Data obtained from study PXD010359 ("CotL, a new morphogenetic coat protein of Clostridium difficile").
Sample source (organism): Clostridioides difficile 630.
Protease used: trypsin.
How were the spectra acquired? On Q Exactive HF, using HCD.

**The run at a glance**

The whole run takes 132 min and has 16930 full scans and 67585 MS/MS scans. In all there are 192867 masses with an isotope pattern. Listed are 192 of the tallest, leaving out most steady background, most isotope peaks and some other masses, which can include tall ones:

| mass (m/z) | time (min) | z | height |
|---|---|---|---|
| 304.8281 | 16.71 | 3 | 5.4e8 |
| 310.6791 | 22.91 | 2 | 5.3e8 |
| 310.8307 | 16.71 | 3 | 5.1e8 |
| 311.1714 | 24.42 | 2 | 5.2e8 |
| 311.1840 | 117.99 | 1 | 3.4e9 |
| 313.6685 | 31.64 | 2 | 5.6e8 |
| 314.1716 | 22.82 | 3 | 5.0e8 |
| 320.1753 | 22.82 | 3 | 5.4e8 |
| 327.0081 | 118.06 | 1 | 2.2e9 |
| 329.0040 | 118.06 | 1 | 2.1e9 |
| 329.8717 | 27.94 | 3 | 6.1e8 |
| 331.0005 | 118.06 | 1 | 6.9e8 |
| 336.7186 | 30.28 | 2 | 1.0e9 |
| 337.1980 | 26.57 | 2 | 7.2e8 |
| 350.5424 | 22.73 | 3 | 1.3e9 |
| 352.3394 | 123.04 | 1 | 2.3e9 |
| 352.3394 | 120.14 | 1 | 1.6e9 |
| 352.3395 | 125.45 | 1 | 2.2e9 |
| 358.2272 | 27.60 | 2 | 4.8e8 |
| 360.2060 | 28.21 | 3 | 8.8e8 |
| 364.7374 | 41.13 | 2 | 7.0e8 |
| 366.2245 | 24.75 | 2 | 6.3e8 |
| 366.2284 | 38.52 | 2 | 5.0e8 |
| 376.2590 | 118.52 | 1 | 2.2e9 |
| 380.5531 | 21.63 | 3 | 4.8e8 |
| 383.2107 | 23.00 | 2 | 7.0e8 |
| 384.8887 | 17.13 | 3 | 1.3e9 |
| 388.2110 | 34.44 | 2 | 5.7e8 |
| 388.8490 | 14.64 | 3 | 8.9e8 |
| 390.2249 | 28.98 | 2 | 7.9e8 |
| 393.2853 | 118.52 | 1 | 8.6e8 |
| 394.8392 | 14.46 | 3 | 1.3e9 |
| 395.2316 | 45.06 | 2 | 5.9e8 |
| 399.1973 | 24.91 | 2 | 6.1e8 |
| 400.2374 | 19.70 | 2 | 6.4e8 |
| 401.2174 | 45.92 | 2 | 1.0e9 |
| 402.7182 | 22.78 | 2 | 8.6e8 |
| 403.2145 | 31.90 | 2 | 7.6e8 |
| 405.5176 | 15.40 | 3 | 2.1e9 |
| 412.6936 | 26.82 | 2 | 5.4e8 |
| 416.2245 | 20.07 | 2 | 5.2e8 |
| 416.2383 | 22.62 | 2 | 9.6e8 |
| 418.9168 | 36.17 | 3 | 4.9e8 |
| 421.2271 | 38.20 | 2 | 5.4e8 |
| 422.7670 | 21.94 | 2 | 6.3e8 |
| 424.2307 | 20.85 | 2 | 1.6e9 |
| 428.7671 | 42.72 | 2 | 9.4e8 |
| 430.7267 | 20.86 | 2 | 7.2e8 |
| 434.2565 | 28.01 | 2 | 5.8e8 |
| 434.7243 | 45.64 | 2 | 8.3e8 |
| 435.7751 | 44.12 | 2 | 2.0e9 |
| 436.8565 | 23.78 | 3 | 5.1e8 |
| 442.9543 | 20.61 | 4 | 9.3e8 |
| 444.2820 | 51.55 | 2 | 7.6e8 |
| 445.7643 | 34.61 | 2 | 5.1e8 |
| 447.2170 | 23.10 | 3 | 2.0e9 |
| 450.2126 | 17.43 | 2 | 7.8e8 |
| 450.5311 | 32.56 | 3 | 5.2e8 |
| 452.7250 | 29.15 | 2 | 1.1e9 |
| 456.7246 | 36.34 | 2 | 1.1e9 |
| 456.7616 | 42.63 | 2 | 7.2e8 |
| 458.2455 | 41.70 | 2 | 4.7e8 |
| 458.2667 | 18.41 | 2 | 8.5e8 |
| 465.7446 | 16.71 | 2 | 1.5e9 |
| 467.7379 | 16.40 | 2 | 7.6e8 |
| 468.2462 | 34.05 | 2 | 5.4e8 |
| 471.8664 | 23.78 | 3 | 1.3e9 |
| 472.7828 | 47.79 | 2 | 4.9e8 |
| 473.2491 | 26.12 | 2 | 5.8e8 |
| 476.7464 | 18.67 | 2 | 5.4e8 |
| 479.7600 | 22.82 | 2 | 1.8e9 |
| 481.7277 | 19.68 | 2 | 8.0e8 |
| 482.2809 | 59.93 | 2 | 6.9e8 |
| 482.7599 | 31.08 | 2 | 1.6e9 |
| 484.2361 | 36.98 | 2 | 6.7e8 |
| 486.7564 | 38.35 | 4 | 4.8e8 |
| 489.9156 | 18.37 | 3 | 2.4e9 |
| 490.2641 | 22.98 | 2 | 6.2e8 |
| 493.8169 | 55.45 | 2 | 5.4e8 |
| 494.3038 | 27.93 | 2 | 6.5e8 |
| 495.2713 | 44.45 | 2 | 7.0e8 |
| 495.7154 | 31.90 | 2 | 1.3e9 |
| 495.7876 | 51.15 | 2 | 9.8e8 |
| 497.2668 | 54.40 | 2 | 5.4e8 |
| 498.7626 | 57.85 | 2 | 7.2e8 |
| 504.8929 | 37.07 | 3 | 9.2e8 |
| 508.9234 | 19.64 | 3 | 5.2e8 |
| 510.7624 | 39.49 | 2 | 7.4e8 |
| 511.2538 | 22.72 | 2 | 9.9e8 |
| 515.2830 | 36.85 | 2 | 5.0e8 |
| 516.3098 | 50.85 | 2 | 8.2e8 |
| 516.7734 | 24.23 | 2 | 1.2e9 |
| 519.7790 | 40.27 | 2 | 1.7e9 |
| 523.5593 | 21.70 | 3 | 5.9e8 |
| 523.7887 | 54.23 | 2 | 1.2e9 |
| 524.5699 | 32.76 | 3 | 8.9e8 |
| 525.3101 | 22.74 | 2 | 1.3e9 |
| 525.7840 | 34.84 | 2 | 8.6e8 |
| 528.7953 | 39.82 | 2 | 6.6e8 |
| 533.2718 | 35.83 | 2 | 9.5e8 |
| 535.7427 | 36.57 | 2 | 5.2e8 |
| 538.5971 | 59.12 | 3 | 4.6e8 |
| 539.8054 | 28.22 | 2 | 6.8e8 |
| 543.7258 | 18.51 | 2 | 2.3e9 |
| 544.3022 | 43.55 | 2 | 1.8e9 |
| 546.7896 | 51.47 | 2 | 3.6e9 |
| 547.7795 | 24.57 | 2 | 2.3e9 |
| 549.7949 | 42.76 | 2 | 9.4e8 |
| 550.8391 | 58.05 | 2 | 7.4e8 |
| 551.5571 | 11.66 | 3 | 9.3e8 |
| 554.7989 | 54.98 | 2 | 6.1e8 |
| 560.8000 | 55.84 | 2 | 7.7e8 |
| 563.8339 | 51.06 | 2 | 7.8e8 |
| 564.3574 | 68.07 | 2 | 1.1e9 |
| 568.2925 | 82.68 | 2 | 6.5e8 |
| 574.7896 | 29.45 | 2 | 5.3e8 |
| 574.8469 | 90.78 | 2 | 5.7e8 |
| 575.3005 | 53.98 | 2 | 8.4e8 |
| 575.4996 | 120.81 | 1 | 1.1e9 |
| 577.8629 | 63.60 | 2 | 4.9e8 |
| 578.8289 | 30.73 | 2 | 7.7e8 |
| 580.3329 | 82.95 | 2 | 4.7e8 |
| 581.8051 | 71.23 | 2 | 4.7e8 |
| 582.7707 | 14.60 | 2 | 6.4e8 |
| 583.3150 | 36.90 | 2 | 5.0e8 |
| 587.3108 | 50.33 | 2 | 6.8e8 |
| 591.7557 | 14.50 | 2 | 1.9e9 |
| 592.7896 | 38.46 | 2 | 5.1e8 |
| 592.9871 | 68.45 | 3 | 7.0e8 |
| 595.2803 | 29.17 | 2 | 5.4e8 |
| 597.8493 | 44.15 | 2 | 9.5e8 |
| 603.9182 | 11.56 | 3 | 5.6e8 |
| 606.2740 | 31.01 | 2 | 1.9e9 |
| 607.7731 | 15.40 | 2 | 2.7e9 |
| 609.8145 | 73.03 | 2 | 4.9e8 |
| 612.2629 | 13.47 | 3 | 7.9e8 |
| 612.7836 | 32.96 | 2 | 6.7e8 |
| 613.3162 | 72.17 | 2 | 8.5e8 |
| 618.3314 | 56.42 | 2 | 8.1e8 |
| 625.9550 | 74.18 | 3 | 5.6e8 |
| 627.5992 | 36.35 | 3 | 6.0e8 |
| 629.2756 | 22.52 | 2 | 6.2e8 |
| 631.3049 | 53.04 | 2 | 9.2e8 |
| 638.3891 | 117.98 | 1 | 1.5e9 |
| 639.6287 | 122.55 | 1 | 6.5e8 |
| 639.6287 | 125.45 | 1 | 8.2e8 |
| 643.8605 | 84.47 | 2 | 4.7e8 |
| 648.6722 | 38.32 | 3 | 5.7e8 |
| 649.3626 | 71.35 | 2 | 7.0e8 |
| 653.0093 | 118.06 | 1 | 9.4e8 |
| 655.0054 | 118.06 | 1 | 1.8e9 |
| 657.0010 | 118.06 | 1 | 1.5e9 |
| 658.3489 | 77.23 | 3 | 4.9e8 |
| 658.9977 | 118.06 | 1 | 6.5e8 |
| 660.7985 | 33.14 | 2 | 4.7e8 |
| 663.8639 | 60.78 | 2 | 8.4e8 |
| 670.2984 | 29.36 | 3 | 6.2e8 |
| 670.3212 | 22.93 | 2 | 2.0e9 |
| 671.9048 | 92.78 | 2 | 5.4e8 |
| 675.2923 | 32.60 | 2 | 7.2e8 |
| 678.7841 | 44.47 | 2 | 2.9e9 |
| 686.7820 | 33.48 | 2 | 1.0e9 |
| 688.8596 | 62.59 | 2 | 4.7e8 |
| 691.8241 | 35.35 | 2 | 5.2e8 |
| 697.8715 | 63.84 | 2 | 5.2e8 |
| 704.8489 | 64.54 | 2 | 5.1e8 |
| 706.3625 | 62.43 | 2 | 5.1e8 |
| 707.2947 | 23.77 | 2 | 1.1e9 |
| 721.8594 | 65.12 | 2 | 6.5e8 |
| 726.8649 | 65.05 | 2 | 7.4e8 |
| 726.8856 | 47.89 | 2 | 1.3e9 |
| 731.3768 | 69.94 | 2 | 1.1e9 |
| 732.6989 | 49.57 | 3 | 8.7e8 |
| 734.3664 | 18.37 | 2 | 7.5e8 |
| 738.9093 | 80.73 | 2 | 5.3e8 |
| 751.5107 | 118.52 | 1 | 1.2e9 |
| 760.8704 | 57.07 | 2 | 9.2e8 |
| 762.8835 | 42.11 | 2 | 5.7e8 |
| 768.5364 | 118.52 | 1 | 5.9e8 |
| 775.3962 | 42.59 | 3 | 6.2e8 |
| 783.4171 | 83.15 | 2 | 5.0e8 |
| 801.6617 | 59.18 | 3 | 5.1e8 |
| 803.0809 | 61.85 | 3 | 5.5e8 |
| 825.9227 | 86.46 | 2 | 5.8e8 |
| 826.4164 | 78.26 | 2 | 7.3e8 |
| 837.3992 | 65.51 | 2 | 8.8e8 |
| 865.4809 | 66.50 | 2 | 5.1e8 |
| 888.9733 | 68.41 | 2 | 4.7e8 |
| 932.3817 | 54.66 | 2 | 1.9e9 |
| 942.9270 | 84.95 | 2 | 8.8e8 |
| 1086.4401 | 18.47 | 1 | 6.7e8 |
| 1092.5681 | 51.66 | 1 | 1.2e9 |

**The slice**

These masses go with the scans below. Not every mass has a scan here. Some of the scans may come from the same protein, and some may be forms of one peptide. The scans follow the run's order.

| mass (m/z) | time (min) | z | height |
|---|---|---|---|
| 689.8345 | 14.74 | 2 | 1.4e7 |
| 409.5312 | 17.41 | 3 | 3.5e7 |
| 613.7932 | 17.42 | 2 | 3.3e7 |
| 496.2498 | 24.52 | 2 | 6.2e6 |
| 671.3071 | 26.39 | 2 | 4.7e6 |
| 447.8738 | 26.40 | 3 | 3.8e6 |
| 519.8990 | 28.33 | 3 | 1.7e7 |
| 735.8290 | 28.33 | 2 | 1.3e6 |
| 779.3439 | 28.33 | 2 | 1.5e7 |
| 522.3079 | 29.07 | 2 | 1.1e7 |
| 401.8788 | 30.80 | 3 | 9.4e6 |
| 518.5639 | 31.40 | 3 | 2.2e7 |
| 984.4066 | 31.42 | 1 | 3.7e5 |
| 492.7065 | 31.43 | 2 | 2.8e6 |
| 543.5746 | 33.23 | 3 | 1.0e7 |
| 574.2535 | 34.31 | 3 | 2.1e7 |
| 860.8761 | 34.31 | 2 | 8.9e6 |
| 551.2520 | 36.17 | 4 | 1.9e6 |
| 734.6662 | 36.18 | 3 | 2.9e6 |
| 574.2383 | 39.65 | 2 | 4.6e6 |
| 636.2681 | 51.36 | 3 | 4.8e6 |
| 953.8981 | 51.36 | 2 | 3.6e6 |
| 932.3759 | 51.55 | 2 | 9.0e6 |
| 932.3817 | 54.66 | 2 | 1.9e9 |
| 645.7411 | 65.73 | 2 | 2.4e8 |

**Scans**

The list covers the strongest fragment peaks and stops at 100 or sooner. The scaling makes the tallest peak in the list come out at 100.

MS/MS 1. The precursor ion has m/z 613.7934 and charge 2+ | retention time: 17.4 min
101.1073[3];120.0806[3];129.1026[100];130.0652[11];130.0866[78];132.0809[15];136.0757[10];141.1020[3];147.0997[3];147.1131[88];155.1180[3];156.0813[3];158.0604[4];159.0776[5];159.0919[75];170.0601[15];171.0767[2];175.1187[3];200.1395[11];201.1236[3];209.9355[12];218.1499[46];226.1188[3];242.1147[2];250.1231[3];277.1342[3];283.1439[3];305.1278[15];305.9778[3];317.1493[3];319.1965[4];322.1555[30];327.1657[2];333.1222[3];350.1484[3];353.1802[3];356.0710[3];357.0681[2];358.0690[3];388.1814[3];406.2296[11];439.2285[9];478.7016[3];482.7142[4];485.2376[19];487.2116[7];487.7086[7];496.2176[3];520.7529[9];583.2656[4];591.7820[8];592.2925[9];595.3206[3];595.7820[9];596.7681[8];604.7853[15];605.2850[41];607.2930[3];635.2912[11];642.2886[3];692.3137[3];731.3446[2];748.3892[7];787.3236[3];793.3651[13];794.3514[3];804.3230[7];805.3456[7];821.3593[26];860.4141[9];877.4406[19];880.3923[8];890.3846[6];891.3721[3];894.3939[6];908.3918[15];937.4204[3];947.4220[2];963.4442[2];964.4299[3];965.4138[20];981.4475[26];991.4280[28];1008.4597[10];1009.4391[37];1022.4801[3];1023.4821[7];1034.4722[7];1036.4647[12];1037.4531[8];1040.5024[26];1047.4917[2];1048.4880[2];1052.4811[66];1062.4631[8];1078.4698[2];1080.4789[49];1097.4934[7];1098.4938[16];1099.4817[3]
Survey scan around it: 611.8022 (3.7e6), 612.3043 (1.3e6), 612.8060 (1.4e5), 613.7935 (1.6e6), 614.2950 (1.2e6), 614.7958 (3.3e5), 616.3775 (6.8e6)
Annotation: 147.1131 (y1); 218.1499 (y2); 319.1965 (y3); 406.2296 (y4); 592.2925 (y6); 748.3892 (y7); 877.4406 (y8); 439.2285 (y8^2); 1040.5024 (y9); 520.7529 (y9^2); 350.1484 (b2); 635.2912 (b4); 692.3137 (b5); 821.3593 (b6); 908.3918 (b7); 1009.4391 (b8); 1080.4789 (b9); 129.1026 (y1-H2O); 130.0866 (y1-NH3); 200.1395 (y2-H2O); 201.1236 (y2-NH3); 860.4141 (y8-NH3); 1022.4801 (y9-H2O); 1023.4821 (y9-NH3); 804.3230 (b6-NH3); 890.3846 (b7-H2O); 891.3721 (b7-NH3); 991.4280 (b8-H2O); 496.2176 (b8-H2O^2); 1062.4631 (b9-H2O); 322.1555 (a2); 793.3651 (a6); 880.3923 (a7); 981.4475 (a8); 1052.4811 (a9); 604.7853 (prec-H2O^2); 605.2850 (prec-NH3^2); 101.1073 (imm. K); 136.0757 (imm. Y); 159.0919 (imm. W)
Top candidate: WYERGESTAK [high, 99%]
Protein: Uncharacterized protein (CD630_15810, Q186D6)

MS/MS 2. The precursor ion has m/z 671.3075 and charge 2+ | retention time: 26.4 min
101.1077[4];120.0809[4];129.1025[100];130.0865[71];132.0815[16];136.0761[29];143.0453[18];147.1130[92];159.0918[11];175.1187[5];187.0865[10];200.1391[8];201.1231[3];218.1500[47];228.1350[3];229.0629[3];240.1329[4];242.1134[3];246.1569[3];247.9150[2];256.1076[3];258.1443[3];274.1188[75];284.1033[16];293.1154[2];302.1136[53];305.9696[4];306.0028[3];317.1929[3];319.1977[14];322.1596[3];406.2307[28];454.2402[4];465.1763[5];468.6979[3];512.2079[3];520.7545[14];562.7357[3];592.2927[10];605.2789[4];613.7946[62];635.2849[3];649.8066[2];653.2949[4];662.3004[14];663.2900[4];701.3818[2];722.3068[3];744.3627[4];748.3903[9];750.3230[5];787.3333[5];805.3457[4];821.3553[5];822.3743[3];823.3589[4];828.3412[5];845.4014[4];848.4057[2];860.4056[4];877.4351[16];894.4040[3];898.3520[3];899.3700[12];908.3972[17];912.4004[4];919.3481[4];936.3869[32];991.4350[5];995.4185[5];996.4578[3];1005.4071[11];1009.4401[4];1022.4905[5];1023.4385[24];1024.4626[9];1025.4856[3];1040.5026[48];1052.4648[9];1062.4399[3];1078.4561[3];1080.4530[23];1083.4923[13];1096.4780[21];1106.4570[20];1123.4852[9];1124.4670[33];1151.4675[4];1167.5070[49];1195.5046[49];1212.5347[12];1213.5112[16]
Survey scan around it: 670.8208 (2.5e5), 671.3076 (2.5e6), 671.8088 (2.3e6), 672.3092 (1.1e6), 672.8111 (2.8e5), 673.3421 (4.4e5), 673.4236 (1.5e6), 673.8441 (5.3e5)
Compared with scan 1, the neutral mass is about 115.03 Da heavier. Recurring here: scan 1's y2, y3, y4, y6, y7, y8, y9 and y9^2. Shifted by that mass: scan 1's b2 to 465.1763 (b3 here), b4 to 750.3230 (b5 here), b6 to 936.3869 (b7 here), b8 to 1124.4670 (b9 here), b9 to 1195.5046 (b10 here).
Annotation: 147.1130 (y1); 218.1500 (y2); 319.1977 (y3); 406.2307 (y4); 592.2927 (y6); 748.3903 (y7); 877.4351 (y8); 1040.5026 (y9); 520.7545 (y9^2); 613.7946 (y10^2); 302.1136 (b2); 465.1763 (b3); 750.3230 (b5); 936.3869 (b7); 468.6979 (b7^2); 512.2079 (b8^2); 1124.4670 (b9); 562.7357 (b9^2); 1195.5046 (b10); 129.1025 (y1-H2O); 130.0865 (y1-NH3); 200.1391 (y2-H2O); 201.1231 (y2-NH3); 860.4056 (y8-NH3); 1022.4905 (y9-H2O); 605.2789 (y10-NH3^2); 284.1033 (b2-H2O); 1005.4071 (b8-H2O); 1106.4570 (b9-H2O); 274.1188 (a2); 1096.4780 (a9); 1167.5070 (a10); 662.3004 (prec-H2O^2); 293.1154 (internal-YE); 101.1077 (imm. K); 136.0761 (imm. Y); 159.0918 (imm. W)
Top candidate: DWYERGESTAK [high, 99%]
Protein: Uncharacterized protein (CD630_15810, Q186D6)

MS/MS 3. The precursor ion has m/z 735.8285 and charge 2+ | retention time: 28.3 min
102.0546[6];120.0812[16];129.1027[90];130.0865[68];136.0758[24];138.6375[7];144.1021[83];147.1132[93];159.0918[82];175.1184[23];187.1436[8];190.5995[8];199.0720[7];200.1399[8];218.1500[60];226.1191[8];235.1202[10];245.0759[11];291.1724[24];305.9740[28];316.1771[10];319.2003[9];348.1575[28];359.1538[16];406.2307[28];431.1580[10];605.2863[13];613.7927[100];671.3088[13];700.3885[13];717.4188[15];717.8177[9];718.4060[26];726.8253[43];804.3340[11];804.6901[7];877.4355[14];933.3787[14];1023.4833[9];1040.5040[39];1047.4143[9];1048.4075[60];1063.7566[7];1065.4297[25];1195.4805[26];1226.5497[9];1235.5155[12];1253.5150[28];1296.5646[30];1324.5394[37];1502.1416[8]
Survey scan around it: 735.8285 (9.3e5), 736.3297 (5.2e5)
Against scan 2, this peptide measures about 129.04 Da heavier. The peaks in common include scan 2's y1, y2, y3, y4, y8, y9 and y10^2. Moved by the same mass: that scan's b2 to 431.1580 (b3 here), b7 to 1065.4297 (b8 here), b9 to 1253.5150 (b10 here), b10 to 1324.5394 (b11 here).
Annotation: 147.1132 (y1); 218.1500 (y2); 319.2003 (y3); 406.2307 (y4); 877.4355 (y8); 1040.5040 (y9); 613.7927 (y10^2); 671.3088 (y11^2); 245.0759 (b2); 431.1580 (b3); 1065.4297 (b8); 1253.5150 (b10); 1324.5394 (b11); 129.1027 (y1-H2O); 130.0865 (y1-NH3); 200.1399 (y2-H2O); 1023.4833 (y9-NH3); 605.2863 (y10-NH3^2); 1047.4143 (b8-H2O); 1048.4075 (b8-NH3); 1235.5155 (b10-H2O); 102.0546 (a1); 726.8253 (prec-H2O^2); 136.0758 (imm. Y); 159.0918 (imm. W)
Top candidate: EDWYERGESTAK [high, 99%]
Protein: Uncharacterized protein (CD630_15810, Q186D6)

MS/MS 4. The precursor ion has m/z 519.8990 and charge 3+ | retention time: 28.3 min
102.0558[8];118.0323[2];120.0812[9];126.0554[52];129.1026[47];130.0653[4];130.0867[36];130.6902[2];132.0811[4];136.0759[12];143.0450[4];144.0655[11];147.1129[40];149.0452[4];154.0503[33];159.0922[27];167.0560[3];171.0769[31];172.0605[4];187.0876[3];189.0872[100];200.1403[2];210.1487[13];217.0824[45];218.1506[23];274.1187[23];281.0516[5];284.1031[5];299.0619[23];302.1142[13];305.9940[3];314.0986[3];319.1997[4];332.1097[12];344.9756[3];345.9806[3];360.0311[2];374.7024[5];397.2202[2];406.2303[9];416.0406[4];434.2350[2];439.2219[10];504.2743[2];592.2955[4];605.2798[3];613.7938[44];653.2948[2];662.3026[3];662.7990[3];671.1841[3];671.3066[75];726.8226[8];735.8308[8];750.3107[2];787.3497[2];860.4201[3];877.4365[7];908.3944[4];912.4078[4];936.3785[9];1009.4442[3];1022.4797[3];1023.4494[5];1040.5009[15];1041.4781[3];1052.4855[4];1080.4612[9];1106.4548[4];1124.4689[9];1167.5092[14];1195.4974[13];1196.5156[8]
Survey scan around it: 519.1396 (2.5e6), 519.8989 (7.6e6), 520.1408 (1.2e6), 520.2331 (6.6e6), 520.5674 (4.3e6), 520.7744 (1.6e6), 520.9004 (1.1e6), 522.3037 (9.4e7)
Relative to scan 3, the neutral mass is about 87.03 Da heavier. The two peak together, so the shorter may have broken off the longer in the ion source. The peaks in common include scan 3's y1, y2, y3, y4, y8, y9, y10^2 and y11^2. Moved by the same mass: that scan's b2 to 332.1097 (b3 here).
Annotation: 147.1129 (y1); 218.1506 (y2); 319.1997 (y3); 406.2303 (y4); 592.2955 (y6); 374.7024 (y7^2); 877.4365 (y8); 439.2219 (y8^2); 1040.5009 (y9); 613.7938 (y10^2); 671.3066 (y11^2); 735.8308 (y12^2); 217.0824 (b2); 332.1097 (b3); 129.1026 (y1-H2O); 130.0867 (y1-NH3); 200.1403 (y2-H2O); 860.4201 (y8-NH3); 605.2798 (y10-NH3^2); 662.3026 (y11-H2O^2); 662.7990 (y11-NH3^2); 726.8226 (y12-H2O^2); 314.0986 (b3-H2O); 189.0872 (a2); 274.1187 (internal-DW-CO); 302.1142 (internal-DW); 102.0558 (imm. E); 136.0759 (imm. Y); 159.0922 (imm. W)
Top candidate: SEDWYERGESTAK [high, 99%]
Protein: Uncharacterized protein (CD630_15810, Q186D6)

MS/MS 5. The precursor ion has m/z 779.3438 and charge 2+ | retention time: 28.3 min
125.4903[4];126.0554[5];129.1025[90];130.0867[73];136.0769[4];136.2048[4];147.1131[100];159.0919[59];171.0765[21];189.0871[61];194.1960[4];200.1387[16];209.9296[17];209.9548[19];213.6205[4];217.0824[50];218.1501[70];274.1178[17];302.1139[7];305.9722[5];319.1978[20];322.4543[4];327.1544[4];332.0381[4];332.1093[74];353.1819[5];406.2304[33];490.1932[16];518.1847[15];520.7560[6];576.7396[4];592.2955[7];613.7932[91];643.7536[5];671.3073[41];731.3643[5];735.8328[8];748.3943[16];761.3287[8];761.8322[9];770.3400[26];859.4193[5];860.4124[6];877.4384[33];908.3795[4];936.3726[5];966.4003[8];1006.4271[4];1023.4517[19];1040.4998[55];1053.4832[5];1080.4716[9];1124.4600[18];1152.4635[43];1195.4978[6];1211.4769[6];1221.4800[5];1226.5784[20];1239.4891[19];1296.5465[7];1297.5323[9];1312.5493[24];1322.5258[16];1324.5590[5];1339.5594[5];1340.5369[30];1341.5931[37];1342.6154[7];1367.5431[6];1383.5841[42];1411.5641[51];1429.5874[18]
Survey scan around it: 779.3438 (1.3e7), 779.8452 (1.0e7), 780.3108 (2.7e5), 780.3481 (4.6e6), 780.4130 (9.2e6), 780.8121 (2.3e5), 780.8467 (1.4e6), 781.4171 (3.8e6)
Same neutral mass as scan 4, at another charge and at about the same time. Shared peaks include scan 4's y3, y4, y6, y8, y9, y10^2, y11^2 and y12^2.
Annotation: 147.1131 (y1); 218.1501 (y2); 319.1978 (y3); 406.2304 (y4); 592.2955 (y6); 748.3943 (y7); 877.4384 (y8); 1040.4998 (y9); 520.7560 (y9^2); 1226.5784 (y10); 613.7932 (y10^2); 1341.5931 (y11); 671.3073 (y11^2); 735.8328 (y12^2); 217.0824 (b2); 332.1093 (b3); 518.1847 (b4); 966.4003 (b7); 1152.4635 (b9); 576.7396 (b9^2); 1239.4891 (b10); 1340.5369 (b11); 1411.5641 (b12); 129.1025 (y1-H2O); 130.0867 (y1-NH3); 200.1387 (y2-H2O); 731.3643 (y7-NH3); 859.4193 (y8-H2O); 860.4124 (y8-NH3); 1221.4800 (b10-H2O); 1322.5258 (b11-H2O); 189.0871 (a2); 490.1932 (a4); 1124.4600 (a9); 1312.5493 (a11); 1383.5841 (a12); 770.3400 (prec-H2O^2); 274.1178 (internal-DW-CO); 302.1139 (internal-DW); 136.0769 (imm. Y); 159.0919 (imm. W)
Top candidate: SEDWYERGESTAK [high, 99%]
Protein: Uncharacterized protein (CD630_15810, Q186D6)

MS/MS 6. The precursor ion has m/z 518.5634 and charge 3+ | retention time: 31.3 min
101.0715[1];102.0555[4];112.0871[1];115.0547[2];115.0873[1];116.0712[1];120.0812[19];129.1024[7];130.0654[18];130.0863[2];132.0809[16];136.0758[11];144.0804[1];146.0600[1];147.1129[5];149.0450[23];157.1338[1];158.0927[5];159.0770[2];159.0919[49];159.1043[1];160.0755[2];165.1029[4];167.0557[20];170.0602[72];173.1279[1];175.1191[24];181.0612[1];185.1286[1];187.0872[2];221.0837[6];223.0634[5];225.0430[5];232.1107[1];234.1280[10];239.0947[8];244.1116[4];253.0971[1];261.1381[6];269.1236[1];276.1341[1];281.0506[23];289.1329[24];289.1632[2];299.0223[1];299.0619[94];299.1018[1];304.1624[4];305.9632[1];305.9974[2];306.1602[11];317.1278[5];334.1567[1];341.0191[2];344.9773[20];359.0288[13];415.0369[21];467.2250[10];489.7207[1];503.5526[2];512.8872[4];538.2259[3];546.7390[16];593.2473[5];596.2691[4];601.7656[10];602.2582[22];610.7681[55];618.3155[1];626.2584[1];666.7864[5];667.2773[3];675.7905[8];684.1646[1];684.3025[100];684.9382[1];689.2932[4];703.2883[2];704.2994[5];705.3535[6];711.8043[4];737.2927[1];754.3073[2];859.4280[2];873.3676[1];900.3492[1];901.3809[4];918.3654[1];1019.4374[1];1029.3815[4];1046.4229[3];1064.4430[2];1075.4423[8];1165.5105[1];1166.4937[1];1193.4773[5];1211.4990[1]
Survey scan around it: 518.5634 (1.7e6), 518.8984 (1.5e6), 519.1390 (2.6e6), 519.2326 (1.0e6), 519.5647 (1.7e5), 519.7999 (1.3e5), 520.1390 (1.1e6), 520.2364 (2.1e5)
Annotation: 175.1191 (y1); 304.1624 (y2); 467.2250 (y3); 596.2691 (y4); 489.7207 (y7^2); 546.7390 (y8^2); 610.7681 (y9^2); 684.3025 (y10^2); 334.1567 (b2); 158.0927 (y1-NH3); 689.2932 (y5-H2O); 1075.4423 (y8-NH3); 538.2259 (y8-NH3^2); 601.7656 (y9-H2O^2); 602.2582 (y9-NH3^2); 675.7905 (y10-NH3^2); 306.1602 (a2); 512.8872 (prec-NH3^3); 276.1341 (internal-FQ); 101.0715 (imm. Q); 102.0555 (imm. E); 112.0871 (imm. R-NH3); 120.0812 (imm. F); 136.0758 (imm. Y); 159.0919 (imm. W)
Top candidate: WFQNDRE(-18.01)EYER [low, 45%]; or WFQND(-18.01)REEYER [low, 40%]
Too few site-determining ions to place the modification firmly.
Protein: Uncharacterized protein (CD630_15810, Q186D6)

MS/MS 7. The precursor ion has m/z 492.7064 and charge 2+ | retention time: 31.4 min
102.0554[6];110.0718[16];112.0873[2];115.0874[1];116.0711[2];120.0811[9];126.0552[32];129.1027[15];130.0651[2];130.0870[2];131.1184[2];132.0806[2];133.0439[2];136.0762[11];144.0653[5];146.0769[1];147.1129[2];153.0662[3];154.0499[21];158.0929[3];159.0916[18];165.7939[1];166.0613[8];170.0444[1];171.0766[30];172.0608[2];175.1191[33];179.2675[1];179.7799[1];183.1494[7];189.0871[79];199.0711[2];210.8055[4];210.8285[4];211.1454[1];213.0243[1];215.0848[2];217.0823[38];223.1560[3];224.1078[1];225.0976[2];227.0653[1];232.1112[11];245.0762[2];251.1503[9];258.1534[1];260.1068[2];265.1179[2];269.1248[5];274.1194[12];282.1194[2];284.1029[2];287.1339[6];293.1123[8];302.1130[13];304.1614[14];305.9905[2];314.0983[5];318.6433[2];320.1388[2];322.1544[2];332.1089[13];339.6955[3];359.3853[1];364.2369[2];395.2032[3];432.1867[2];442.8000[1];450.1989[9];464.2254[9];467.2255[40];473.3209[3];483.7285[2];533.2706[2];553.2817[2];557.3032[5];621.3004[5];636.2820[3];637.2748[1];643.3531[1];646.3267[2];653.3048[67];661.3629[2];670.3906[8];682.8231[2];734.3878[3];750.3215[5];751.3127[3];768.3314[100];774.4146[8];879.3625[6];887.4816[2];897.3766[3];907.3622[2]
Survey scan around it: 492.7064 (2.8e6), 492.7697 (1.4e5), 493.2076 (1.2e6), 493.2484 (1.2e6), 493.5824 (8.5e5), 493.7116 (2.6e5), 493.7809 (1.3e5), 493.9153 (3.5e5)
Against scan 5, the neutral mass is about 573.27 Da lighter. Shared peaks include scan 5's b2 and b3. Shifted by that mass: scan 5's y7 to 175.1191 (y1 here), y8 to 304.1614 (y2 here), y9 to 467.2255 (y3 here), y10 to 653.3048 (y4 here), y11 to 768.3314 (y5 here).
Annotation: 175.1191 (y1); 304.1614 (y2); 467.2255 (y3); 653.3048 (y4); 768.3314 (y5); 897.3766 (y6); 217.0823 (b2); 332.1089 (b3); 158.0929 (y1-NH3); 287.1339 (y2-NH3); 450.1989 (y3-NH3); 636.2820 (y4-NH3); 318.6433 (y4-NH3^2); 750.3215 (y5-H2O); 751.3127 (y5-NH3); 879.3625 (y6-H2O); 199.0711 (b2-H2O); 314.0983 (b3-H2O); 189.0871 (a2); 227.0653 (internal-ED-H2O); 245.0762 (internal-ED); 265.1179 (internal-YE-CO); 274.1194 (internal-DW-CO); 293.1123 (internal-YE); 302.1130 (internal-DW); 102.0554 (imm. E); 112.0873 (imm. R-NH3); 136.0762 (imm. Y); 159.0916 (imm. W)
Top candidate: SEDWYER [high, 99%]
Protein: Uncharacterized protein (CD630_15810, Q186D6)

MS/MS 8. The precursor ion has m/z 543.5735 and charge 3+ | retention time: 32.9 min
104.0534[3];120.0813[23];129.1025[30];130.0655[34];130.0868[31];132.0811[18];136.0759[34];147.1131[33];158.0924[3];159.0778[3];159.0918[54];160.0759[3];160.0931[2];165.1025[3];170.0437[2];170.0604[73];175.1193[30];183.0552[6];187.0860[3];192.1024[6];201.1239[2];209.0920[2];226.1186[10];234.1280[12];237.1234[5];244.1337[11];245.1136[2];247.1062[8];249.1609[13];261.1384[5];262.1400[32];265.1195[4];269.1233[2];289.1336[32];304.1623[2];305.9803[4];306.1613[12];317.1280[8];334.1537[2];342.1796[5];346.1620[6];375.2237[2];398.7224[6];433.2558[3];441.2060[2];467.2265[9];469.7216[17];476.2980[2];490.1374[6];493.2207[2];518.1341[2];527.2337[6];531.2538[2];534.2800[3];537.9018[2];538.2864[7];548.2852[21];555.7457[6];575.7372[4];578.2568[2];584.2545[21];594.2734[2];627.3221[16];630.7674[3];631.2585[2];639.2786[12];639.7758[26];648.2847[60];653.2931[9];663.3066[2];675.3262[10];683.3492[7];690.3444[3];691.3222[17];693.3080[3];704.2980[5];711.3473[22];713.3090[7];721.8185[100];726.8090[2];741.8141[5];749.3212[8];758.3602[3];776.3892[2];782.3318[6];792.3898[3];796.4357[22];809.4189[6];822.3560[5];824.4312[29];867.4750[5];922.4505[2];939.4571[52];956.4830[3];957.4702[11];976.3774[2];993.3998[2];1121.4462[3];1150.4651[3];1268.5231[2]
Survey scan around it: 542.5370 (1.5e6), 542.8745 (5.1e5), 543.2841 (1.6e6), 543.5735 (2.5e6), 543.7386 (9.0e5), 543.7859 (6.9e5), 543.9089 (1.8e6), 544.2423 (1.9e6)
Annotation: 175.1193 (y1); 304.1623 (y2); 467.2265 (y3); 653.2931 (y4); 782.3318 (y5); 469.7216 (y6^2); 527.2337 (y7^2); 584.2545 (y8^2); 648.2847 (y9^2); 721.8185 (y10^2); 334.1537 (b2); 158.0924 (y1-NH3); 575.7372 (y8-NH3^2); 639.2786 (y9-H2O^2); 639.7758 (y9-NH3^2); 713.3090 (y10-NH3^2); 306.1613 (a2); 537.9018 (prec-NH3^3); 120.0813 (imm. F); 136.0759 (imm. Y); 159.0918 (imm. W); 160.0931 (imm. W isotope)
Top candidate: WFQNDREE(+57.02)YER [low, 50%]; or WFQNDRE(+57.02)EYER [very low, 25%]
Too few site-determining ions to place the modification firmly.
Protein: Uncharacterized protein (CD630_15810, Q186D6), if the peptide is right

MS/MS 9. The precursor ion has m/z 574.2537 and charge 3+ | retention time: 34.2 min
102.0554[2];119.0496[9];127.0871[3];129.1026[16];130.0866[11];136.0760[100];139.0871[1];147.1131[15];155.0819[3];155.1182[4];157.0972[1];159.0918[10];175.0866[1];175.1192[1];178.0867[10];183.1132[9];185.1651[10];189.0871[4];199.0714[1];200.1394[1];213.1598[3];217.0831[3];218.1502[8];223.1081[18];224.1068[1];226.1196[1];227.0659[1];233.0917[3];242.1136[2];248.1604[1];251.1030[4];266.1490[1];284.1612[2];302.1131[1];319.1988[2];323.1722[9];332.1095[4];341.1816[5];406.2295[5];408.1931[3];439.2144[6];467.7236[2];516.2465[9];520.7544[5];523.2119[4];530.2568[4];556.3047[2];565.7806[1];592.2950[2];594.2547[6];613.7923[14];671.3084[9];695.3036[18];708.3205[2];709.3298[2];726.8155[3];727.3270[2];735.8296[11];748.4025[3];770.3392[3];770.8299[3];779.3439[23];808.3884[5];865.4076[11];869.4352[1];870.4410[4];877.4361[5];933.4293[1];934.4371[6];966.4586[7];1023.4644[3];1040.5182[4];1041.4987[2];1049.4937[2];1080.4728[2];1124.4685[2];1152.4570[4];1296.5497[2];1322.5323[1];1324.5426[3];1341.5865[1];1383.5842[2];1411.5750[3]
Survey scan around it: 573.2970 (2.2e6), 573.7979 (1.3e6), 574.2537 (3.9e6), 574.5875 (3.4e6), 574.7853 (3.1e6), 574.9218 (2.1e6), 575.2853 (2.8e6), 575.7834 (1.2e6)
Relative to scan 4, the neutral mass is about 163.06 Da heavier. Shared peaks include that scan's y2, y3, y4, y6, y8, y10^2, y11^2 and y12^2. Shifted by that mass, divided by the ion's charge: scan 4's y8^2 to 520.7544 (y9^2 here).
Annotation: 147.1131 (y1); 218.1502 (y2); 319.1988 (y3); 406.2295 (y4); 592.2950 (y6); 748.4025 (y7); 877.4361 (y8); 520.7544 (y9^2); 613.7923 (y10^2); 671.3084 (y11^2); 735.8296 (y12^2); 779.3439 (y13^2); 251.1030 (b2); 129.1026 (y1-H2O); 130.0866 (y1-NH3); 200.1394 (y2-H2O); 1023.4644 (y9-NH3); 726.8155 (y12-H2O^2); 770.3392 (y13-H2O^2); 770.8299 (y13-NH3^2); 233.0917 (b2-H2O); 223.1081 (a2); 189.0871 (internal-ST); 199.0714 (internal-SE-H2O); 217.0831 (internal-SE); 302.1131 (internal-DW); 332.1095 (internal-SED); 102.0554 (imm. E); 136.0760 (imm. Y); 159.0918 (imm. W)
Top candidate: YSEDWYERGESTAK [high, 99%]
Protein: Uncharacterized protein (CD630_15810, Q186D6)

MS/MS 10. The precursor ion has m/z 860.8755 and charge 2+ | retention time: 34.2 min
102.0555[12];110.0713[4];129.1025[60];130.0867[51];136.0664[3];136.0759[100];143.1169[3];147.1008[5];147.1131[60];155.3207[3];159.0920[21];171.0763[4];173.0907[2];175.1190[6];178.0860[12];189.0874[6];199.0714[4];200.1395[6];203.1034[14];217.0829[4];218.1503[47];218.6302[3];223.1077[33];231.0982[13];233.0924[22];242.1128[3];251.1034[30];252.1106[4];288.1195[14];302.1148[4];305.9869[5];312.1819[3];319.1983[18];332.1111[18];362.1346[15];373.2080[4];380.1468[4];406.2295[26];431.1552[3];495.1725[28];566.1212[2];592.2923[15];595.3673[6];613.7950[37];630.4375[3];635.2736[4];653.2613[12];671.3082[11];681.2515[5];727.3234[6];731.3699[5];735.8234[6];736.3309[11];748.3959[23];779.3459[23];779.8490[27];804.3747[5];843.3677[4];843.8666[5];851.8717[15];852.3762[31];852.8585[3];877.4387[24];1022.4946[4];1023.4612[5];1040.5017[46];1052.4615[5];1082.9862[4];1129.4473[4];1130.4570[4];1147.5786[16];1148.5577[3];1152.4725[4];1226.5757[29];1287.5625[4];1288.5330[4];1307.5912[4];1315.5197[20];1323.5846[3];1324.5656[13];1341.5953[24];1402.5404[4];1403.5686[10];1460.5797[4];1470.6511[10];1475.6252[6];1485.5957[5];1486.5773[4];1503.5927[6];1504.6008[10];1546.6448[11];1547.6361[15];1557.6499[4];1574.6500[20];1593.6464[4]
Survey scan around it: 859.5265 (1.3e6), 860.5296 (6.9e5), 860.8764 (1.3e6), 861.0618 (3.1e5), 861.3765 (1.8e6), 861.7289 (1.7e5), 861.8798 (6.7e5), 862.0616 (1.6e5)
The same neutral mass as scan 9, in a different charge state and at about the same time. Shared peaks include scan 9's y4, y6, y7, y8, y10^2, y11^2, y12^2 and y13^2.
Annotation: 147.1131 (y1); 218.1503 (y2); 319.1983 (y3); 406.2295 (y4); 592.2923 (y6); 748.3959 (y7); 877.4387 (y8); 1040.5017 (y9); 1226.5757 (y10); 613.7950 (y10^2); 671.3082 (y11^2); 1470.6511 (y12); 735.8234 (y12^2); 779.3459 (y13^2); 251.1034 (b2); 380.1468 (b3); 495.1725 (b4); 681.2515 (b5); 1315.5197 (b10); 1503.5927 (b12); 1574.6500 (b13); 129.1025 (y1-H2O); 130.0867 (y1-NH3); 200.1395 (y2-H2O); 731.3699 (y7-NH3); 1022.4946 (y9-H2O); 233.0924 (b2-H2O); 362.1346 (b3-H2O); 1485.5957 (b12-H2O); 1486.5773 (b12-NH3); 223.1077 (a2); 653.2613 (a5); 1546.6448 (a13); 851.8717 (prec-H2O^2); 171.0763 (internal-ST-H2O); 173.0907 (internal-TA); 189.0874 (internal-ST); 199.0714 (internal-SE-H2O); 217.0829 (internal-SE); 302.1148 (internal-DW); 332.1111 (internal-SED); 431.1552 (internal-EDW); 102.0555 (imm. E); 136.0759 (imm. Y); 159.0920 (imm. W); 779.8490 (y13^2 isotope); 1504.6008 (b12 isotope); 1547.6361 (a13 isotope)
Top candidate: YSEDWYERGESTAK [high, 99%]
Protein: Uncharacterized protein (CD630_15810, Q186D6)

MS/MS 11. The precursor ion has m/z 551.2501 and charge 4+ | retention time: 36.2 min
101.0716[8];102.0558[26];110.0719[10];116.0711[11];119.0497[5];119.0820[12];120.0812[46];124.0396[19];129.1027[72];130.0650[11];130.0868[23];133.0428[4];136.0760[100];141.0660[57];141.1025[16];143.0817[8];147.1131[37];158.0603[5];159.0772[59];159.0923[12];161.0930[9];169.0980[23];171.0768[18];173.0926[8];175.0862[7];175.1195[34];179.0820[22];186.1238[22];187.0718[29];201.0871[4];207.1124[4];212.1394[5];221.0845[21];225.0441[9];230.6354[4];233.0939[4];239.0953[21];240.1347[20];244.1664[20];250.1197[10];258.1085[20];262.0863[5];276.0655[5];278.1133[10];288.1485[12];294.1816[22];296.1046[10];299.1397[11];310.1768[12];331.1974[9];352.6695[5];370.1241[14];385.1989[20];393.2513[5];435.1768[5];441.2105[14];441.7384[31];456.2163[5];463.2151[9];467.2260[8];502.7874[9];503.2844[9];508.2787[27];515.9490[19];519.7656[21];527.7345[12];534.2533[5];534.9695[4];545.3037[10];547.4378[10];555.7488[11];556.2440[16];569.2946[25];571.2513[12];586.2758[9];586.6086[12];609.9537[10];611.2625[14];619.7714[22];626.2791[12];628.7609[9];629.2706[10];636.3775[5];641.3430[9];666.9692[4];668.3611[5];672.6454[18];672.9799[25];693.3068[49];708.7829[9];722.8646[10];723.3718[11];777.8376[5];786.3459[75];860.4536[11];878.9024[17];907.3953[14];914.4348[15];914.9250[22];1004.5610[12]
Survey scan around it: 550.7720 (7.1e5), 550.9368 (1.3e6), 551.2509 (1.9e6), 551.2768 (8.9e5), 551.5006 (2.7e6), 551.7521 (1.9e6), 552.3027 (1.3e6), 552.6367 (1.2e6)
Annotation: 175.1195 (y1); 467.2260 (y3); 441.2105 (y6^2); 555.7488 (y8^2); 619.7714 (y9^2); 693.3068 (y10^2); 786.3459 (y11^2); 878.9024 (y12^2); 586.2758 (y12^3); 914.4348 (y13^2); 609.9537 (y13^3); 672.6454 (y15^3); 187.0718 (b2); 611.2625 (y9-NH3^2); 777.8376 (y11-NH3^2); 159.0772 (a2); 101.0716 (imm. Q); 102.0558 (imm. E); 120.0812 (imm. F); 136.0760 (imm. Y); 159.0923 (imm. W); 586.6086 (y12^3 isotope); 672.9799 (y15^3 isotope)
Top candidate: GESTAK(+57.02)WFQNDREEYER [fairly high, 90%]
Protein: Uncharacterized protein (CD630_15810, Q186D6)

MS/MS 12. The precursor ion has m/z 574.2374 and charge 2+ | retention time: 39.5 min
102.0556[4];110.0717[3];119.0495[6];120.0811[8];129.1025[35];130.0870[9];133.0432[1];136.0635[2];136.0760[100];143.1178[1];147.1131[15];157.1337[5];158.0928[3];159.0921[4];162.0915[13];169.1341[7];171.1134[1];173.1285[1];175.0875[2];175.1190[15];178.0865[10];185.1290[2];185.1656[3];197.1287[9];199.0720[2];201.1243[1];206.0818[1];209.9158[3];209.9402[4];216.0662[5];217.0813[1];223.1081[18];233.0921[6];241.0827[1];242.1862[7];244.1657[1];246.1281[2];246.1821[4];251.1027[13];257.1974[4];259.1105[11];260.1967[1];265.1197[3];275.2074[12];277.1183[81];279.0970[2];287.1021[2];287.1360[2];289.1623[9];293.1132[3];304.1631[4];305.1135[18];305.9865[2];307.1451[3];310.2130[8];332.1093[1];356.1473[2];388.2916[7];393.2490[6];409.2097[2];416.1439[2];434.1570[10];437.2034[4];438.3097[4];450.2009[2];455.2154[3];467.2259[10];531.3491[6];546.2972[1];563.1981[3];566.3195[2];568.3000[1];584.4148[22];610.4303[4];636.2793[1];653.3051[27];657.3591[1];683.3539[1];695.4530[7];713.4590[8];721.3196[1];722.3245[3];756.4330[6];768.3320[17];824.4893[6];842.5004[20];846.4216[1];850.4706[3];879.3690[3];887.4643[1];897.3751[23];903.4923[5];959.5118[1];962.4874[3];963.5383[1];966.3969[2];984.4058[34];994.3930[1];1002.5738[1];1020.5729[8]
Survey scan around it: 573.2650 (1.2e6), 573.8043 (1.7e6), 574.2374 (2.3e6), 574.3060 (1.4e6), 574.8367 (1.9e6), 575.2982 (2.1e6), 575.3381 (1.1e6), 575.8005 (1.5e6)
Relative to scan 7, this peptide measures about 163.06 Da heavier. Shared peaks include that scan's y1, y2, y3, y4, y5 and y6.
Annotation: 175.1190 (y1); 304.1631 (y2); 467.2259 (y3); 653.3051 (y4); 768.3320 (y5); 897.3751 (y6); 984.4058 (y7); 251.1027 (b2); 158.0928 (y1-NH3); 287.1360 (y2-NH3); 450.2009 (y3-NH3); 636.2793 (y4-NH3); 879.3690 (y6-H2O); 966.3969 (y7-H2O); 233.0921 (b2-H2O); 223.1081 (a2); 332.1093 (internal-SED); 102.0556 (imm. E); 136.0760 (imm. Y); 159.0921 (imm. W)
Top candidate: YSEDWYER [high, 99%]
Protein: Uncharacterized protein (CD630_15810, Q186D6)

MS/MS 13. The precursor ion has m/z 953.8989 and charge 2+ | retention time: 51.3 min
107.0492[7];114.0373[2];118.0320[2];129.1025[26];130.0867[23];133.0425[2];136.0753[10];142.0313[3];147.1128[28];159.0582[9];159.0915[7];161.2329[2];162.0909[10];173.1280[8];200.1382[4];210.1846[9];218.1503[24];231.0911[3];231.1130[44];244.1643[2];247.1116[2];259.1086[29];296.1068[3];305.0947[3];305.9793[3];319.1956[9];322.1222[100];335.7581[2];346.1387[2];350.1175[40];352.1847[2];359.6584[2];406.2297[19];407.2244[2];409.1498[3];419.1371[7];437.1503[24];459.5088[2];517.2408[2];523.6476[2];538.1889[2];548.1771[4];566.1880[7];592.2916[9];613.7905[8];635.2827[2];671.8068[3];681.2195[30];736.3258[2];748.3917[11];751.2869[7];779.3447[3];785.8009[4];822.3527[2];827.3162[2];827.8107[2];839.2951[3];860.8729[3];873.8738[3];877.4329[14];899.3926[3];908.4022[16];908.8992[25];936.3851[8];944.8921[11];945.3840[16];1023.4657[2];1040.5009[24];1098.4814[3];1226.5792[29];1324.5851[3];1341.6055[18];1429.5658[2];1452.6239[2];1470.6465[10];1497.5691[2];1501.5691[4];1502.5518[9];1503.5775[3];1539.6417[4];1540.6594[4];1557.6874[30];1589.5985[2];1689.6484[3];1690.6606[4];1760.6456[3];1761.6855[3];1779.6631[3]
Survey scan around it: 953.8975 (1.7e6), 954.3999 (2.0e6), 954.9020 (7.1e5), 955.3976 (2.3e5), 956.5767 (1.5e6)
Relative to scan 9, the neutral mass is about 186.04 Da heavier. The peaks in common include scan 9's y2, y3, y4, y6, y7, y8, y10^2 and y13^2. Shifted by that mass: that scan's b2 to 437.1503 (b3 here).
Annotation: 147.1128 (y1); 218.1503 (y2); 319.1956 (y3); 406.2297 (y4); 592.2916 (y6); 748.3917 (y7); 877.4329 (y8); 1040.5009 (y9); 1226.5792 (y10); 613.7905 (y10^2); 1341.6055 (y11); 1470.6465 (y12); 1557.6874 (y13); 779.3447 (y13^2); 860.8729 (y14^2); 350.1175 (b2); 437.1503 (b3); 566.1880 (b4); 681.2195 (b5); 1501.5691 (b11); 751.2869 (b11^2); 1689.6484 (b13); 129.1025 (y1-H2O); 130.0867 (y1-NH3); 200.1382 (y2-H2O); 1023.4657 (y9-NH3); 1324.5851 (y11-NH3); 1452.6239 (y12-H2O); 1540.6594 (y13-NH3); 419.1371 (b3-H2O); 548.1771 (b4-H2O); 785.8009 (b12-H2O^2); 159.0582 (a1); 322.1222 (a2); 409.1498 (a3); 944.8921 (prec-H2O^2); 945.3840 (prec-NH3^2); 133.0425 (imm. C(cam)); 136.0753 (imm. Y); 159.0915 (imm. W); 1690.6606 (b13 isotope)
Top candidate: (+26.02)-C(+57.02)YSEDWYERGESTAK [fairly high, 90%]
Protein: Uncharacterized protein (CD630_15810, Q186D6)

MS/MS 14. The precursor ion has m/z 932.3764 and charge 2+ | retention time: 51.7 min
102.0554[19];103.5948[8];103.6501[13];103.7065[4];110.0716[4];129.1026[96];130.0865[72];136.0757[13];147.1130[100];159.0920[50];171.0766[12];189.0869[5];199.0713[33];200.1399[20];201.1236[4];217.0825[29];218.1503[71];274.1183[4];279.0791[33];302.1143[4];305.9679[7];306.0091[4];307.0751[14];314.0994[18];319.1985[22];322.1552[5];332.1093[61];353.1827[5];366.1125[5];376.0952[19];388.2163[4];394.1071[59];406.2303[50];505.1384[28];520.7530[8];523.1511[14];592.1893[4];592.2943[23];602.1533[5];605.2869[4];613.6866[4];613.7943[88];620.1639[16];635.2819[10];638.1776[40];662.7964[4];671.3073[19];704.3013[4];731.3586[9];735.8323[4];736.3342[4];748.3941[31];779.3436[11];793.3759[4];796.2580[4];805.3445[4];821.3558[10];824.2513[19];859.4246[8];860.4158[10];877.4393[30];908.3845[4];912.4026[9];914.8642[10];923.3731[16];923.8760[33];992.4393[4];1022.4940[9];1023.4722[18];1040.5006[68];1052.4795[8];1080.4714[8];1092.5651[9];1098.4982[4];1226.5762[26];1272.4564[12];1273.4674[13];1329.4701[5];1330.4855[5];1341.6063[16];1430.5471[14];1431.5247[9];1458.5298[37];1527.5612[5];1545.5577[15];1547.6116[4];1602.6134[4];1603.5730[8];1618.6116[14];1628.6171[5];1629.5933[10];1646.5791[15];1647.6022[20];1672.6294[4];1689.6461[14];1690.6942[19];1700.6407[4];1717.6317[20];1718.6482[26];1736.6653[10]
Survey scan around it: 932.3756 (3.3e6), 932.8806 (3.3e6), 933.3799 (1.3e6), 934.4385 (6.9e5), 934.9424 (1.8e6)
Relative to scan 13, this peptide measures about 43.05 Da lighter. The peaks in common include scan 13's y6, y7, y8, y9, y10, y10^2, y11 and y13^2. Moved by the same mass: that scan's b2 to 307.0751, b3 to 394.1071, b4 to 523.1511, b5 to 638.1776, b11 to 1458.5298.
Annotation: 147.1130 (y1); 218.1503 (y2); 319.1985 (y3); 406.2303 (y4); 592.2943 (y6); 748.3941 (y7); 877.4393 (y8); 1040.5006 (y9); 520.7530 (y9^2); 1226.5762 (y10); 613.7943 (y10^2); 1341.6063 (y11); 671.3073 (y11^2); 735.8323 (y12^2); 779.3436 (y13^2); 307.0751 (b2); 394.1071 (b3); 523.1511 (b4); 638.1776 (b5); 824.2513 (b6); 1272.4564 (b9); 1458.5298 (b11); 1545.5577 (b12); 1717.6317 (b14); 129.1026 (y1-H2O); 130.0865 (y1-NH3); 200.1399 (y2-H2O); 201.1236 (y2-NH3); 388.2163 (y4-H2O); 859.4246 (y8-H2O); 860.4158 (y8-NH3); 1022.4940 (y9-H2O); 1023.4722 (y9-NH3); 605.2869 (y10-NH3^2); 662.7964 (y11-NH3^2); 376.0952 (b3-H2O); 505.1384 (b4-H2O); 620.1639 (b5-H2O); 1527.5612 (b12-H2O); 1629.5933 (b13-NH3); 279.0791 (a2); 366.1125 (a3); 796.2580 (a6); 1689.6461 (a14); 923.3731 (prec-H2O^2); 171.0766 (internal-ST-H2O); 189.0869 (internal-ST); 199.0713 (internal-SE-H2O); 217.0825 (internal-SE); 274.1183 (internal-DW-CO); 302.1143 (internal-DW); 314.0994 (internal-SED-H2O); 332.1093 (internal-SED); 102.0554 (imm. E); 136.0757 (imm. Y); 159.0920 (imm. W); 736.3342 (y12^2 isotope); 923.8760 (prec-H2O^2 isotope); 1273.4674 (b9 isotope); 1718.6482 (b14 isotope)
Top candidate: C(+39.99)YSEDWYERGESTAK [medium, 75%]
Protein: Uncharacterized protein (CD630_15810, Q186D6), if the peptide is right

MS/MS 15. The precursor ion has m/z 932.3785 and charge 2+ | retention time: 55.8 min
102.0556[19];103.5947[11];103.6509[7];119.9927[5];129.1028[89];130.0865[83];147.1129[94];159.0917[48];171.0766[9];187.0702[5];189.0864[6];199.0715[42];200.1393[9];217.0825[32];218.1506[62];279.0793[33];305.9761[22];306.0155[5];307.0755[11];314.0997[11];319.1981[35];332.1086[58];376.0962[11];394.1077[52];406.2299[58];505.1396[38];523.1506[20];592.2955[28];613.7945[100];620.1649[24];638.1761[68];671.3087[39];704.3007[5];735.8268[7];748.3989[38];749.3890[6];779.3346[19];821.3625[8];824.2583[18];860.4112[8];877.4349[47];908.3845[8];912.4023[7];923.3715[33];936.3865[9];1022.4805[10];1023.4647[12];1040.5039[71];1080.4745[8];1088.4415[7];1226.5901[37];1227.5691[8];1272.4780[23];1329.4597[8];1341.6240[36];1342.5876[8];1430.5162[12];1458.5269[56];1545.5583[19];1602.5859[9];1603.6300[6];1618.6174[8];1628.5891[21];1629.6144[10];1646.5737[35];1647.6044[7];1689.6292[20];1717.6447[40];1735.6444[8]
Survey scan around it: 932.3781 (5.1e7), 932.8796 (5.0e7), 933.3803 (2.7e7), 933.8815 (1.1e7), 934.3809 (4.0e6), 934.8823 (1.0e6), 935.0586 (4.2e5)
Compared with scan 13, this peptide measures about 43.04 Da lighter. Shared peaks include that scan's y3, y4, y6, y7, y8, y9, y10 and y10^2. Moved by the same mass: that scan's b2 to 307.0755, b3 to 394.1077, b4 to 523.1506, b5 to 638.1761, b11 to 1458.5269.
Annotation: 147.1129 (y1); 218.1506 (y2); 319.1981 (y3); 406.2299 (y4); 592.2955 (y6); 748.3989 (y7); 877.4349 (y8); 1040.5039 (y9); 1226.5901 (y10); 613.7945 (y10^2); 671.3087 (y11^2); 735.8268 (y12^2); 307.0755 (b2); 394.1077 (b3); 523.1506 (b4); 638.1761 (b5); 824.2583 (b6); 1458.5269 (b11); 1545.5583 (b12); 1717.6447 (b14); 129.1028 (y1-H2O); 130.0865 (y1-NH3); 200.1393 (y2-H2O); 860.4112 (y8-NH3); 376.0962 (b3-H2O); 505.1396 (b4-H2O); 620.1649 (b5-H2O); 1628.5891 (b13-H2O); 279.0793 (a2); 923.3715 (prec-H2O^2); 171.0766 (internal-ST-H2O); 187.0702 (internal-GE); 189.0864 (internal-ST); 199.0715 (internal-SE-H2O); 217.0825 (internal-SE); 314.0997 (internal-SED-H2O); 332.1086 (internal-SED); 102.0556 (imm. E); 159.0917 (imm. W)
Top candidate: C(+39.99)YSEDWYERGESTAK [medium, 75%]
Protein: Uncharacterized protein (CD630_15810, Q186D6), if the peptide is right

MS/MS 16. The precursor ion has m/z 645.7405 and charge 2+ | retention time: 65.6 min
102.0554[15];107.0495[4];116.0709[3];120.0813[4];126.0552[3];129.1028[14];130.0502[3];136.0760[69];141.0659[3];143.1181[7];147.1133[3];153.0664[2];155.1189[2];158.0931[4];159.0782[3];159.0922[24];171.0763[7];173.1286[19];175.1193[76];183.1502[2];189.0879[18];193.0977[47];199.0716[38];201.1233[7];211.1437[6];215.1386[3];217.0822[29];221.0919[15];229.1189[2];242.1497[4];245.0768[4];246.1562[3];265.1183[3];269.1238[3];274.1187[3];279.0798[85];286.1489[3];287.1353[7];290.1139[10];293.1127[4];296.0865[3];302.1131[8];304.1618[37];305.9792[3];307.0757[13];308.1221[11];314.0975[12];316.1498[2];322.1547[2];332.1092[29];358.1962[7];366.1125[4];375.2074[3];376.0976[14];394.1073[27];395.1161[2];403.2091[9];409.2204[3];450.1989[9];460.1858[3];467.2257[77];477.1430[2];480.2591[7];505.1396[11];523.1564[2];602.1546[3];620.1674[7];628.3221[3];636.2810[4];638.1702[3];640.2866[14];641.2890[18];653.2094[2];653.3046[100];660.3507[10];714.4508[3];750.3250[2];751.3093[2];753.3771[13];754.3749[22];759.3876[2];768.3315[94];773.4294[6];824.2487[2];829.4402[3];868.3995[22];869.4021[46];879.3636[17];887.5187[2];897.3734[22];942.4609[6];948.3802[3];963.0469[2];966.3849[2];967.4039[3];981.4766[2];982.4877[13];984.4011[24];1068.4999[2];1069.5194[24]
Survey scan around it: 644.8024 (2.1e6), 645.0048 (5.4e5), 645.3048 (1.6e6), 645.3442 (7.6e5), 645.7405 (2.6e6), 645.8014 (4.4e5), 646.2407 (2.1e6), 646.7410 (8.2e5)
Compared with scan 12, this peptide measures about 143.01 Da heavier. Recurring here: that scan's y1, y2, y3, y4, y5, y6 and y7. Moved by the same mass: scan 12's b2 to 394.1073 (b3 here).
Annotation: 175.1193 (y1); 304.1618 (y2); 467.2257 (y3); 653.3046 (y4); 768.3315 (y5); 897.3734 (y6); 984.4011 (y7); 307.0757 (b2); 394.1073 (b3); 638.1702 (b5); 824.2487 (b6); 158.0931 (y1-NH3); 286.1489 (y2-H2O); 287.1353 (y2-NH3); 450.1989 (y3-NH3); 636.2810 (y4-NH3); 750.3250 (y5-H2O); 751.3093 (y5-NH3); 879.3636 (y6-H2O); 376.0976 (b3-H2O); 505.1396 (b4-H2O); 620.1674 (b5-H2O); 279.0798 (a2); 366.1125 (a3); 189.0879 (internal-SE-CO); 199.0716 (internal-SE-H2O); 217.0822 (internal-SE); 245.0768 (internal-ED); 265.1183 (internal-YE-CO); 274.1187 (internal-DW-CO); 293.1127 (internal-YE); 302.1131 (internal-DW); 314.0975 (internal-SED-H2O); 332.1092 (internal-SED); 102.0554 (imm. E); 136.0760 (imm. Y); 159.0922 (imm. W)
Top candidate: C(+39.99)YSEDWYER [medium, 75%]
Protein: Uncharacterized protein (CD630_15810, Q186D6), if the peptide is right

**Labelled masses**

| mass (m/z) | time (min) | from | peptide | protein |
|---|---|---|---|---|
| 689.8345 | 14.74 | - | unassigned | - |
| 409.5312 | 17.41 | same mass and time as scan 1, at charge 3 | WYERGESTAK | Uncharacterized protein (Q186D6) |
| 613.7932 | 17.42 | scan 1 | WYERGESTAK | Uncharacterized protein (Q186D6) |
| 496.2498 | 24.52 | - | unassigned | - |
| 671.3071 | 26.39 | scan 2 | DWYERGESTAK | Uncharacterized protein (Q186D6) |
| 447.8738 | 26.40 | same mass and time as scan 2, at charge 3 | DWYERGESTAK | Uncharacterized protein (Q186D6) |
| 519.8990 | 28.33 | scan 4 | SEDWYERGESTAK | Uncharacterized protein (Q186D6) |
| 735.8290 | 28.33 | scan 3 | EDWYERGESTAK | Uncharacterized protein (Q186D6) |
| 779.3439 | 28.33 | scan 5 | SEDWYERGESTAK | Uncharacterized protein (Q186D6) |
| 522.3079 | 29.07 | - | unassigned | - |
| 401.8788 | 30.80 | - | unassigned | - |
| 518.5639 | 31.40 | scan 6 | WFQNDRE(-18.01)EYER (site uncertain) | Uncharacterized protein (Q186D6) |
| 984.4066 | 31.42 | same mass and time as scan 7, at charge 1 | SEDWYER | Uncharacterized protein (Q186D6) |
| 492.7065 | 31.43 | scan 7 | SEDWYER | Uncharacterized protein (Q186D6) |
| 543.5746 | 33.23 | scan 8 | WFQNDREE(+57.02)YER (uncertain) | Uncharacterized protein (Q186D6), if the peptide is right |
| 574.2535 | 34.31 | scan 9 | YSEDWYERGESTAK | Uncharacterized protein (Q186D6) |
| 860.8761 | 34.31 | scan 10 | YSEDWYERGESTAK | Uncharacterized protein (Q186D6) |
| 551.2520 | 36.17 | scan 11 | GESTAK(+57.02)WFQNDREEYER | Uncharacterized protein (Q186D6) |
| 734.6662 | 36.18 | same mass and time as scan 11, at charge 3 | GESTAK(+57.02)WFQNDREEYER | Uncharacterized protein (Q186D6) |
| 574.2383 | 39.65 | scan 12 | YSEDWYER | Uncharacterized protein (Q186D6) |
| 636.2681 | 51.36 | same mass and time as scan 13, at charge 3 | (+26.02)-C(+57.02)YSEDWYERGESTAK | Uncharacterized protein (Q186D6) |
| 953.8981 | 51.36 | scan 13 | (+26.02)-C(+57.02)YSEDWYERGESTAK | Uncharacterized protein (Q186D6) |
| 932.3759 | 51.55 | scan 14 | C(+39.99)YSEDWYERGESTAK (uncertain) | Uncharacterized protein (Q186D6), if the peptide is right |
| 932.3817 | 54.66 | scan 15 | C(+39.99)YSEDWYERGESTAK (uncertain) | Uncharacterized protein (Q186D6), if the peptide is right |
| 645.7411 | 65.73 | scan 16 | C(+39.99)YSEDWYER (uncertain) | Uncharacterized protein (Q186D6), if the peptide is right |

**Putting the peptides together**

- Scans 1, 2, 3, 4, 5, 6, 7, 9, 10, 11, 12 and 13: 10 peptides of Uncharacterized protein (CD630_15810, Q186D6). These scans cover residues 6-31 of its 160 residues. Scans 8, 14, 15 and 16 may belong here too.